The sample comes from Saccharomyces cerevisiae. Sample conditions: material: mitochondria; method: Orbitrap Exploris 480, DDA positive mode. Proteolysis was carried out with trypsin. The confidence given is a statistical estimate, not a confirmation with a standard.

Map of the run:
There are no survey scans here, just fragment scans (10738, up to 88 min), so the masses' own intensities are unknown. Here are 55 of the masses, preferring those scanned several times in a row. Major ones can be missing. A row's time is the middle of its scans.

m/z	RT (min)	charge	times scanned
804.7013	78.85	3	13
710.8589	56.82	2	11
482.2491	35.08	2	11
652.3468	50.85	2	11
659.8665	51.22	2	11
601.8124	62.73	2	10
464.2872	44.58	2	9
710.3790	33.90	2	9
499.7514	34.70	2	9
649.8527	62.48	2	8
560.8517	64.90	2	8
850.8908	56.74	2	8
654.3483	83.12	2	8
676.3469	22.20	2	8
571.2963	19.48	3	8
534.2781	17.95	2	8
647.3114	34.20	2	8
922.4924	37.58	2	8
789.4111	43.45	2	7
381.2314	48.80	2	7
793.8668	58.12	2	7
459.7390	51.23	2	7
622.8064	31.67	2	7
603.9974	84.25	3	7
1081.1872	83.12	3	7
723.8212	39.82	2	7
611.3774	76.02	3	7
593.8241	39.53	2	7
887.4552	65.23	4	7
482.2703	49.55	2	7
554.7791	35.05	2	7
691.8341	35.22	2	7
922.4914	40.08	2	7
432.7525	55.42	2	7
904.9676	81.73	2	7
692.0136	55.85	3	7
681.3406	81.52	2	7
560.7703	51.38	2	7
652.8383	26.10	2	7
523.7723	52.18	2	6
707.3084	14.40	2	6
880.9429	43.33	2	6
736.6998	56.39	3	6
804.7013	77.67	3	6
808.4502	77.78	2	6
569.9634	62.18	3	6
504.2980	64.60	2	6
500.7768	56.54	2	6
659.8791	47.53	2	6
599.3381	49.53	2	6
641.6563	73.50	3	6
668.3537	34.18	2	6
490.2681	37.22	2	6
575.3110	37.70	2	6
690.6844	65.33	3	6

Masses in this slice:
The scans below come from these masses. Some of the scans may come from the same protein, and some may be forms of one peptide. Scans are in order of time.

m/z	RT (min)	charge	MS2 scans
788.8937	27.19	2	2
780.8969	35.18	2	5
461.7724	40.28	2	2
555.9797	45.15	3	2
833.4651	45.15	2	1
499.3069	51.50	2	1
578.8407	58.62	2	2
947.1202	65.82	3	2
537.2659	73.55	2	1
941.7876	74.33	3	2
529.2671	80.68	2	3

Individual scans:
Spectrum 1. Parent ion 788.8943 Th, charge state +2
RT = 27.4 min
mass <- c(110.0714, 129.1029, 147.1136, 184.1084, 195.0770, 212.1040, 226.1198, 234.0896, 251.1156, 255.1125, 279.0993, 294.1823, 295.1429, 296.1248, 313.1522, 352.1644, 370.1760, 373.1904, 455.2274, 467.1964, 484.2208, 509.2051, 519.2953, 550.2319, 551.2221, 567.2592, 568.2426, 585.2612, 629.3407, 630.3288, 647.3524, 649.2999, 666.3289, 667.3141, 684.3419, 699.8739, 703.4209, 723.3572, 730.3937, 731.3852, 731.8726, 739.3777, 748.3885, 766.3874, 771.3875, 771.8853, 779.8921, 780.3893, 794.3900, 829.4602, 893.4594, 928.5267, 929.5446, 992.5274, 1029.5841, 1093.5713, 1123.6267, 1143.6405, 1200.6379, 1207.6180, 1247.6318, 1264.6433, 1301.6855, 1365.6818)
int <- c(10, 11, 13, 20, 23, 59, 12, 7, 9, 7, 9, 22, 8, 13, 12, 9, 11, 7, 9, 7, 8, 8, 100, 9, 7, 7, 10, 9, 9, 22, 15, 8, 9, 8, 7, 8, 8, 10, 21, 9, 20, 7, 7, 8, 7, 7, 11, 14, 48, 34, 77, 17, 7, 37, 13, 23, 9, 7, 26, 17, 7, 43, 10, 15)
Peak assignments: 519.2953 = y4, 893.4594 = y7, 212.1040 = b2, 794.3900 = y6, 1264.6433 = y11, 992.5274 = y8, 829.4602 = y7-64, 1200.6379 = y11-64, 195.0770 = b2-17, 1093.5713 = y9, 630.3288 = y5-17, 294.1823 = y2, 730.3937 = y6-64, 184.1084 = a2, 731.8726 = y13(2+), 928.5267 = y8-64, 1207.6180 = y10, 647.3524 = y5, 1365.6818 = y12, 780.3893 = prec-17(2+), 296.1248 = b3-17, 147.1136 = y1, 1029.5841 = y9-64, 226.1198 = internal QP, 313.1522 = b3, 370.1760 = b4, 779.8921 = prec-18(2+), 129.1029 = y1-18, 1301.6855 = y12-64, 723.3572 = y13-17(2+), 568.2426 = b6-17, 585.2612 = b6, 666.3289 = b7-18, 352.1644 = b4-18, 667.3141 = b7-17, 699.8739 = y13-64(2+), 295.1429 = b3-18, 484.2208 = b5, 373.1904 = internal PQF, 567.2592 = b6-18
Rank 1: NPTGNTVVM(+15.99)QPQFK [confident, 99%]
From: Small ribosomal subunit protein mS46 (RSM28, Q03430)

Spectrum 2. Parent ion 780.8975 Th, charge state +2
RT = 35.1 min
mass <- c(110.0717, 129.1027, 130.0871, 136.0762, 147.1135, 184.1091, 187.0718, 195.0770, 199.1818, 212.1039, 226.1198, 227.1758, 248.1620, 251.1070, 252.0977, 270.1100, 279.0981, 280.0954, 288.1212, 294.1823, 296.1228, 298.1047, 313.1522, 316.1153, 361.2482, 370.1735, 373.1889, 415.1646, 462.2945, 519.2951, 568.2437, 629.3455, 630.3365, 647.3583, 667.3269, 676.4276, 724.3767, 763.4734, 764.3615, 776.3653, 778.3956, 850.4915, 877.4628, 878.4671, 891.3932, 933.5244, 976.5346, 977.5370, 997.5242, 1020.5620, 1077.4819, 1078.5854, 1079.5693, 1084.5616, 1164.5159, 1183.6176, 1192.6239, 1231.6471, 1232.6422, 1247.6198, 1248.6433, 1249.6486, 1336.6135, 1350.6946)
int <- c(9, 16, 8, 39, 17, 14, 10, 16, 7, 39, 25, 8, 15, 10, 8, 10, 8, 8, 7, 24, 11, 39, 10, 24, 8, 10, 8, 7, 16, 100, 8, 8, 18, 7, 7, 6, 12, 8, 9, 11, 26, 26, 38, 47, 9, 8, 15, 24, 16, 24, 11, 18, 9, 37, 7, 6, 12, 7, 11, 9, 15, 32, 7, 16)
Compared with scan 1, this peptide measures about 15.99 Da lighter. Recurring here: that scan's b2, b3, b4, y1, y2, y4 and y5. Shifted by that mass: that scan's y6 to 778.3956, y7 to 877.4628, y8 to 976.5346, y11 to 1248.6433.
Peak assignments: 519.2951 = y4, 212.1039 = b2, 877.4628 = y7, 778.3956 = y6, 294.1823 = y2, 147.1135 = y1, 195.0770 = b2-17, 129.1027 = y1-18, 1248.6433 = y11, 976.5346 = y8, 184.1091 = a2, 296.1228 = b3-17, 370.1735 = b4, 313.1522 = b3, 373.1889 = internal PQF, 130.0871 = y1-17, 568.2437 = b6-17, 647.3583 = y5
Rank 1: NPTGNTVVMQPQFK [confident, 99%]
From: Small ribosomal subunit protein mS46 (RSM28, Q03430)

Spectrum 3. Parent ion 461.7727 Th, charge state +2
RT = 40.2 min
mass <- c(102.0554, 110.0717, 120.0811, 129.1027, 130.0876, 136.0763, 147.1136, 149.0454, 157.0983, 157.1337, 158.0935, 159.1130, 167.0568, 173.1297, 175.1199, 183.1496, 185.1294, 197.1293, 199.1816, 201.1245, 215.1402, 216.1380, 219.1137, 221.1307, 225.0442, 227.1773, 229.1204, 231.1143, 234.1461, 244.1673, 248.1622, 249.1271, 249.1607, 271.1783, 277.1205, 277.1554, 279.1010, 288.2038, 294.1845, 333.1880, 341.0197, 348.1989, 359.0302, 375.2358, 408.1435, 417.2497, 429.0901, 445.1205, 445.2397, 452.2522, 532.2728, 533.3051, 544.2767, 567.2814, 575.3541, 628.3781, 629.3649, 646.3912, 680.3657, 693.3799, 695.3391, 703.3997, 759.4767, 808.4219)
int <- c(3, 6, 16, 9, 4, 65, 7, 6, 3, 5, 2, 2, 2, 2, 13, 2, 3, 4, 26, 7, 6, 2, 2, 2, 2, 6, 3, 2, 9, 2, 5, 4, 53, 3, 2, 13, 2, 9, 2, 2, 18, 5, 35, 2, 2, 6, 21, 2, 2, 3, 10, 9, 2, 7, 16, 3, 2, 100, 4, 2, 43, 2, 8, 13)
Peak assignments: 646.3912 = y6, 136.0763 = immonium Y, 249.1607 = a2, 575.3541 = y5, 277.1554 = b2, 175.1199 = y1, 288.2038 = y2, 759.4767 = y7, 201.1245 = internal LS, 157.1337 = internal IA-28, 185.1294 = internal IA, 271.1783 = y2-17, 628.3781 = y6-18, 173.1297 = internal LS-28, 445.2397 = y4-17, 158.0935 = y1-17, 629.3649 = y6-17, 375.2358 = y3
Rank 1: YIALSSIR [confident, 99%]
From: Calcium permeable stress-gated cation channel 1 (CSC1, Q06538)
Probably co-isolated: LLYDEIR (2+, m/z 461.25): 227.1773 = b2, 417.2497 = y3, 532.2728 = y4, 695.3391 = y5, 808.4219 = y6

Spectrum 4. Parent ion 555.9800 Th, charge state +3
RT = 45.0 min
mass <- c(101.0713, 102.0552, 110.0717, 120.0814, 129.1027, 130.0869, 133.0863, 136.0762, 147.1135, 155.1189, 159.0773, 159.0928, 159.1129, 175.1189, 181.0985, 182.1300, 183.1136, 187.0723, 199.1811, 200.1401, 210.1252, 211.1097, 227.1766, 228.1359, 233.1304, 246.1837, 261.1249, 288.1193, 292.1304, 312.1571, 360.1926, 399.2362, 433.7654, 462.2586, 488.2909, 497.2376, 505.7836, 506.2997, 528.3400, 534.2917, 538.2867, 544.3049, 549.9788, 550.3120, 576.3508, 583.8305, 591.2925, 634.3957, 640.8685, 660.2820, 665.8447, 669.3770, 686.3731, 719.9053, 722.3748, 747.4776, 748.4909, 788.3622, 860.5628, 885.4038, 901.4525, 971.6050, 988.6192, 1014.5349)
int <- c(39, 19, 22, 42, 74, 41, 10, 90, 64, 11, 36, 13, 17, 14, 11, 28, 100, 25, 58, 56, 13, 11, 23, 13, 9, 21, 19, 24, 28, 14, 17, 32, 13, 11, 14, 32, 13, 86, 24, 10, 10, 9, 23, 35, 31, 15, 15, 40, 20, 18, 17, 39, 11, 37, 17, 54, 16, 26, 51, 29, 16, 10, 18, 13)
Peak assignments: 136.0762 = immonium Y, 506.2997 = y4, 129.1027 = y1-18, 147.1135 = y1, 199.1811 = internal LL-28, 200.1401 = a2, 747.4776 = y6, 860.5628 = y7, 130.0869 = y1-17, 634.3957 = y5, 669.3770 = y11(2+), 101.0713 = a1, 719.9053 = y12(2+), 159.0773 = internal TG, 550.3120 = prec-17(3+), 497.2376 = b5-18, 576.3508 = y9(2+), 292.1304 = internal YQ, 788.3622 = b7-18, 187.0723 = internal GE, 288.1193 = internal TGE, 227.1766 = internal LL, 549.9788 = prec-18(3+), 246.1837 = y2, 640.8685 = y10(2+), 261.1249 = internal PY, 102.0552 = immonium E, 988.6192 = y8, 360.1926 = internal PYV, 901.4525 = b8-18, 488.2909 = y4-18, 312.1571 = b3-17, 228.1359 = b2, 210.1252 = b2-18, 1014.5349 = b9-18, 211.1097 = b2-17, 971.6050 = y8-17, 233.1304 = internal PY-28
Rank 1: QVTGEYQLLKPYVK [confident, 99%]
From: Small ribosomal subunit protein mS46 (RSM28, Q03430)

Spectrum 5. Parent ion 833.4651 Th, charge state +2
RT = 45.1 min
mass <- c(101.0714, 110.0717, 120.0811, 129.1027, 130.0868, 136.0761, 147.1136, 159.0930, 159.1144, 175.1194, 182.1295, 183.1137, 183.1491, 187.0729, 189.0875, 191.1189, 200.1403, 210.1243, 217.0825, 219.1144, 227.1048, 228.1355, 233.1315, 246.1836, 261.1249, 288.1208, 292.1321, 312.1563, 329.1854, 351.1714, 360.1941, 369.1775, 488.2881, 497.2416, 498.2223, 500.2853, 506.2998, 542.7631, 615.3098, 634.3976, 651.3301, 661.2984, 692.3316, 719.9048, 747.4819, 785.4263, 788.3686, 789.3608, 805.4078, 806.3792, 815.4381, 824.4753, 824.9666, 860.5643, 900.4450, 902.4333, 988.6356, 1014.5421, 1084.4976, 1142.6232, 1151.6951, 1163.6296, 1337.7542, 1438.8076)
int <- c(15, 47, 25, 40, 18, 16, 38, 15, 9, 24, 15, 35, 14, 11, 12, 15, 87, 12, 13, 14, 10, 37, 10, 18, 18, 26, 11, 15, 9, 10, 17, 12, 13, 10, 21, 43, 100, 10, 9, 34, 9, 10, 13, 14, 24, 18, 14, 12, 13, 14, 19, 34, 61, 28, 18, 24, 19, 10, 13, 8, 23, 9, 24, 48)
Same neutral mass as scan 4, at another charge and at about the same time. Recurring here: that scan's y1, y2, y4, y5, y6, y7, y8 and y12(2+).
Peak assignments: 506.2998 = y4, 200.1403 = a2, 824.9666 = prec-17(2+), 1438.8076 = y12, 129.1027 = y1-18, 147.1136 = y1, 228.1355 = b2, 824.4753 = prec-18(2+), 634.3976 = y5, 860.5643 = y7, 288.1208 = internal TGE, 747.4819 = y6, 1337.7542 = y11, 902.4333 = b8-17, 1151.6951 = y9, 498.2223 = b5-17, 988.6356 = y8, 261.1249 = internal PY, 246.1836 = y2, 130.0868 = y1-17, 360.1941 = internal PYV, 136.0761 = immonium Y, 101.0714 = a1, 312.1563 = b3-17, 719.9048 = y12(2+), 788.3686 = b7-18, 806.3792 = b7, 488.2881 = y4-18, 210.1243 = b2-18, 369.1775 = b4-17, 789.3608 = b7-17, 187.0729 = internal GE, 292.1321 = internal YQ, 661.2984 = b6-17, 497.2416 = b5-18, 233.1315 = internal PY-28, 1014.5421 = b9-18, 329.1854 = b3, 1142.6232 = b10-18
Rank 1: QVTGEYQLLKPYVK [confident, 99%]
From: Small ribosomal subunit protein mS46 (RSM28, Q03430)

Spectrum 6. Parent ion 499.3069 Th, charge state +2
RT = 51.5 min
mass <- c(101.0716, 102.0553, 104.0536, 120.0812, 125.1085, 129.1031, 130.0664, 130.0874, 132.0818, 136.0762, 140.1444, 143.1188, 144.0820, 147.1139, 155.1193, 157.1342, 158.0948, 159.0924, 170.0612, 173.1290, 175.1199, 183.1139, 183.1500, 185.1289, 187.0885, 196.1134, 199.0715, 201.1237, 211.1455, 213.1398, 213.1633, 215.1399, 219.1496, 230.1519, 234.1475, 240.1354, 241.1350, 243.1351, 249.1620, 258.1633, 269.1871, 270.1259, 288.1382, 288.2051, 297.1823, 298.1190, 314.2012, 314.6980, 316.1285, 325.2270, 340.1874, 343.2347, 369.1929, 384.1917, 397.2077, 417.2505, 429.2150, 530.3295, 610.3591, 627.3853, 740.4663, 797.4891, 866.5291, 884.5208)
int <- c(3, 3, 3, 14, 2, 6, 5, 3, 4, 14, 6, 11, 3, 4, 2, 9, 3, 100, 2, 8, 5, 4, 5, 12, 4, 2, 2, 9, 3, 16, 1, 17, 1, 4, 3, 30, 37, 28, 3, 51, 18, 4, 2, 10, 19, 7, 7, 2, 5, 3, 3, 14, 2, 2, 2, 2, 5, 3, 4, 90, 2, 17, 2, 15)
Peak assignments: 627.3853 = y5, 240.1354 = b3-18, 797.4891 = y7, 884.5208 = y8, 288.2051 = y2, 201.1237 = b2, 173.1290 = a2, 175.1199 = y1, 610.3591 = y5-17, 230.1519 = a3, 183.1139 = b2-18, 340.1874 = internal PIE, 530.3295 = y4, 158.0948 = y1-17, 102.0553 = immonium E, 417.2505 = y3, 740.4663 = y6
Rank 1: LSGIPIELR [confident, 99%]
From: Calcium permeable stress-gated cation channel 1 (CSC1, Q06538)

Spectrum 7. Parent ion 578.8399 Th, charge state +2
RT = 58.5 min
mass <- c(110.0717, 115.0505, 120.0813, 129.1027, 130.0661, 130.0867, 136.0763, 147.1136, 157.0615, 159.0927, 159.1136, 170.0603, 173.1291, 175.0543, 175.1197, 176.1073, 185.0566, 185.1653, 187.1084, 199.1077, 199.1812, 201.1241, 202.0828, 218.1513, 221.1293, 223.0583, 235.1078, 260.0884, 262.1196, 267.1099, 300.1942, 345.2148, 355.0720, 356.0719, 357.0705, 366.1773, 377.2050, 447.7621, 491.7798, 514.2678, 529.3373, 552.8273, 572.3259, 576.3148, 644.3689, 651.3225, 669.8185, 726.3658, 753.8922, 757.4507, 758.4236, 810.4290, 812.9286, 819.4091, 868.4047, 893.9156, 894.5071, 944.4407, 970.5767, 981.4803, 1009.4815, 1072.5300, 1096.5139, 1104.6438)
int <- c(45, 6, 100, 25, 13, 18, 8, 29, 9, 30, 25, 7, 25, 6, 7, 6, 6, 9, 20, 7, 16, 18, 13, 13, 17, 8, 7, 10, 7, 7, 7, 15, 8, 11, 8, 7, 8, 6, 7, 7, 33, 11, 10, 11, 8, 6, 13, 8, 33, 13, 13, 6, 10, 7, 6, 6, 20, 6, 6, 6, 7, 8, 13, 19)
Peak assignments: 159.0927 = immonium W, 147.1136 = y1, 159.1136 = a2, 129.1027 = y1-18, 187.1084 = b2, 130.0867 = y1-17, 345.2148 = y3, 758.4236 = y6, 300.1942 = b3, 970.5767 = y8
Rank 1: SVLVWNIPTK [confident, 99%]
From: Protein PET54 (PET54, P10834)

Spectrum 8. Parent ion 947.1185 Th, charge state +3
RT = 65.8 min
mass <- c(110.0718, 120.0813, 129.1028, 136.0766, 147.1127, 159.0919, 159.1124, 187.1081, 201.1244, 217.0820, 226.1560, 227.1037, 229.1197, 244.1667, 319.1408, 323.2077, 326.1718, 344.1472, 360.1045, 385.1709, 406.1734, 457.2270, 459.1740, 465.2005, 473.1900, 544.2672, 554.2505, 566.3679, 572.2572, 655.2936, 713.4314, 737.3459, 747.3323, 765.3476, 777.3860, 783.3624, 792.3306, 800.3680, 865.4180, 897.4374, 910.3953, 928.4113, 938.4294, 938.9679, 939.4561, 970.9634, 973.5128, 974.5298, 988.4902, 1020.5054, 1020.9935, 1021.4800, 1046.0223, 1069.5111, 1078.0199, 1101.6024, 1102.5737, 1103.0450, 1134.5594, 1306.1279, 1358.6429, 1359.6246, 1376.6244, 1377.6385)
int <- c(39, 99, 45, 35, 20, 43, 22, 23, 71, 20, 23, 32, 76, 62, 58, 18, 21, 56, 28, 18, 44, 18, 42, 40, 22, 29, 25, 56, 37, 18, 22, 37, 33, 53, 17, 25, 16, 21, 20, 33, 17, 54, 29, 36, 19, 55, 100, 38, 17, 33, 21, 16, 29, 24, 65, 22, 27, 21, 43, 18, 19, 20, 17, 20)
Peak assignments: 973.5128 = y9, 120.0813 = immonium F, 229.1197 = b2, 201.1244 = a2, 1078.0199 = y19(2+), 244.1667 = y2, 319.1408 = internal FNG, 344.1472 = b3, 970.9634 = y17(2+), 129.1028 = y1-18, 1134.5594 = y20(2+), 459.1740 = b4, 572.2572 = b5, 938.9679 = y17-64(2+), 1020.5054 = y18(2+), 897.4374 = y16(2+), 544.2672 = a5, 1046.0223 = y19-64(2+), 360.1045 = internal EDD, 554.2505 = b5-18, 1069.5111 = y19-17(2+), 226.1560 = y2-18, 473.1900 = internal EDDL, 1101.6024 = y10, 800.3680 = b7, 147.1127 = y1, 1306.1279 = y23(2+), 777.3860 = y7
Rank 1: VEDDLLDVFNSSM(+15.99)EQKPVNFNGTPK [confident, 99%]
From: Small ribosomal subunit protein mS46 (RSM28, Q03430)

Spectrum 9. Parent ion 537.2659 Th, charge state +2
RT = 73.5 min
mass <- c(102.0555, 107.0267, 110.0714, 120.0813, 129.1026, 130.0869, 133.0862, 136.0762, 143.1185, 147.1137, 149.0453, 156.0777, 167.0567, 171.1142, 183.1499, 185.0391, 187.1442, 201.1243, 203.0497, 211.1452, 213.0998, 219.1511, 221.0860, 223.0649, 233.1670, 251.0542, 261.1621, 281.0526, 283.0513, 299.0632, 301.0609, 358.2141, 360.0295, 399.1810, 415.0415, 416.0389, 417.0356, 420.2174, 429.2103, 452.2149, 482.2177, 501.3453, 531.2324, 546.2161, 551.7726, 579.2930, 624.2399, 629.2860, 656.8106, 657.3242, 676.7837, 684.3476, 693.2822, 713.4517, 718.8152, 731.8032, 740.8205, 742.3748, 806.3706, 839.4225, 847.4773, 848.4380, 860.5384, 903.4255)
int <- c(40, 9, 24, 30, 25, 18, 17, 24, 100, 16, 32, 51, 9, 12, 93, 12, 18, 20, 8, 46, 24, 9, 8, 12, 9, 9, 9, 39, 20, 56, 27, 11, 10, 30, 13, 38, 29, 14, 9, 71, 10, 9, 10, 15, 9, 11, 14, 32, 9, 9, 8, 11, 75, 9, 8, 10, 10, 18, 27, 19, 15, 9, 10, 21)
Peak assignments: 143.1185 = a2, 693.2822 = y5, 452.2149 = y7(2+), 156.0777 = y1, 629.2860 = y5-64, 120.0813 = immonium F, 399.1810 = y3, 806.3706 = y6, 213.0998 = y2, 110.0714 = immonium H, 903.4255 = y7, 839.4225 = y7-64, 742.3748 = y6-64, 546.2161 = y4, 420.2174 = y7-64(2+), 171.1142 = b2, 358.2141 = internal PLF, 482.2177 = y4-64
Rank 1: GIPLFM(+15.99)WGH [confident, 99%]
From: Monoglyceride lipase (YJU3, P28321)

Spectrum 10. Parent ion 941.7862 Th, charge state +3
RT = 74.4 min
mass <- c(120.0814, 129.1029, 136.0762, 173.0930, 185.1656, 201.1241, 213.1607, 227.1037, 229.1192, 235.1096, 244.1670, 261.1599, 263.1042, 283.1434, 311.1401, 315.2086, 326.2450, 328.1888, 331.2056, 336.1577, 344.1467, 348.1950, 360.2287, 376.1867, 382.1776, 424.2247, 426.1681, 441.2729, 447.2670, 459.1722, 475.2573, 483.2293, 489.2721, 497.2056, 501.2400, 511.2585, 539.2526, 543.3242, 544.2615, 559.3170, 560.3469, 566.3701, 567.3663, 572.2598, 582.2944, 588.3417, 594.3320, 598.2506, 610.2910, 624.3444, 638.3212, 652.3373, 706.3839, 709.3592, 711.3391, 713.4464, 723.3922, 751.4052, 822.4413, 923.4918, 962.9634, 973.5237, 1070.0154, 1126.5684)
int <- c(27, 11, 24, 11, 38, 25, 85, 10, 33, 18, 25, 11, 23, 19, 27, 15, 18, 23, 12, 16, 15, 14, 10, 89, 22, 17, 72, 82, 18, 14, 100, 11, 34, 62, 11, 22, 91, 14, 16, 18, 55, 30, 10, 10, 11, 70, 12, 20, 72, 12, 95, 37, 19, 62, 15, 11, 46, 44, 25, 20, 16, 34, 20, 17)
Against scan 8, this peptide measures about 16.00 Da lighter. Recurring here: scan 8's b2, b3, b4, b5, y2 and y9. Shifted by that mass, divided by the ion's charge: that scan's y17(2+) to 962.9634, y19(2+) to 1070.0154, y20(2+) to 1126.5684.
Peak assignments: 973.5237 = y9, 229.1192 = b2, 120.0814 = immonium F, 201.1241 = a2, 244.1670 = y2, 328.1888 = y3-17, 1070.0154 = y19(2+), 1126.5684 = y20(2+), 962.9634 = y17(2+), 544.2615 = a5, 344.1467 = b3, 459.1722 = b4, 129.1029 = y1-18, 572.2598 = b5
Rank 1: VEDDLLDVFNSSMEQKPVNFNGTPK [fairly confident, 90%]
From: Small ribosomal subunit protein mS46 (RSM28, Q03430)

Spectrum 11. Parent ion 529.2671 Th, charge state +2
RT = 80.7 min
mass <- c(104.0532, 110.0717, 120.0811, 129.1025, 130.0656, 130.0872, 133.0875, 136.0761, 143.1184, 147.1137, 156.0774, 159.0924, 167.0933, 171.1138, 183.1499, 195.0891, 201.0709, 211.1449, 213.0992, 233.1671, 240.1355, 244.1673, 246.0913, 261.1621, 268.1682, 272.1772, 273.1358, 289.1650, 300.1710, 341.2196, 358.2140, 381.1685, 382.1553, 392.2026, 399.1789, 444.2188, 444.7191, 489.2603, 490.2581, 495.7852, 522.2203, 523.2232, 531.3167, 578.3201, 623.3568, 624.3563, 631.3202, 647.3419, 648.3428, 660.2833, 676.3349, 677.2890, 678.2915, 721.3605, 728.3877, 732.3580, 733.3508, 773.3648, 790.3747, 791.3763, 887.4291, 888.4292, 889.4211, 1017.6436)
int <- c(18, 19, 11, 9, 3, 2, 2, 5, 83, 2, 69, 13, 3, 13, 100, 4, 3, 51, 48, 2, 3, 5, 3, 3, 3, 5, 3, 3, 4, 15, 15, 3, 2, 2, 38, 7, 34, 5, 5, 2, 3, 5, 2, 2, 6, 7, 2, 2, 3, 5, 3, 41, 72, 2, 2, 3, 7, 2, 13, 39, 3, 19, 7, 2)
Relative to scan 9, the neutral mass is about 16.00 Da lighter. Shared peaks include scan 9's b2, y1, y2 and y3. Shifted by that mass, divided by the ion's charge: that scan's y5 to 677.2890, y6 to 790.3747, y7 to 887.4291, y7(2+) to 444.2188.
Peak assignments: 183.1499 = internal IP-28, 143.1184 = a2, 156.0774 = y1, 211.1449 = internal IP, 213.0992 = y2, 677.2890 = y5, 399.1789 = y3, 110.0717 = immonium H, 104.0532 = immonium M, 358.2140 = internal PLF, 171.1138 = b2, 159.0924 = immonium W, 790.3747 = y6, 120.0811 = immonium F, 444.2188 = y7(2+), 195.0891 = y2-18, 261.1621 = internal LF, 887.4291 = y7, 268.1682 = b3, 381.1685 = y3-18, 522.2203 = internal FMWG, 732.3580 = internal PLFMWG, 392.2026 = internal LFM, 233.1671 = internal LF-28
Rank 1: GIPLFMWGH [confident, 99%]
From: Monoglyceride lipase (YJU3, P28321)

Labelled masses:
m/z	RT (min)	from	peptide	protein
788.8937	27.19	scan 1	NPTGNTVVM(+15.99)QPQFK	RSM28
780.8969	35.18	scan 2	NPTGNTVVMQPQFK	RSM28
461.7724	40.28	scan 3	YIALSSIR	CSC1
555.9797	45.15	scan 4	QVTGEYQLLKPYVK	RSM28
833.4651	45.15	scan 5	QVTGEYQLLKPYVK	RSM28
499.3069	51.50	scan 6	LSGIPIELR	CSC1
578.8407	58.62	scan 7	SVLVWNIPTK	PET54
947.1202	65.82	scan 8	VEDDLLDVFNSSM(+15.99)EQKPVNFNGTPK	RSM28
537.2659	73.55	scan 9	GIPLFM(+15.99)WGH	YJU3
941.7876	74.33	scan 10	VEDDLLDVFNSSMEQKPVNFNGTPK	RSM28
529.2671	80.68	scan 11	GIPLFMWGH	YJU3

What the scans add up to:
- Scans 1, 2, 4, 5, 8 and 10: 3 peptides of Small ribosomal subunit protein mS46 (RSM28, Q03430). These scans cover residues 111-124, 139-163 and 293-306 of its 361 residues.
- Scans 3 and 6: 2 peptides of Calcium permeable stress-gated cation channel 1 (CSC1, Q06538). These scans cover residues 228-236 and 742-749 of its 782 residues.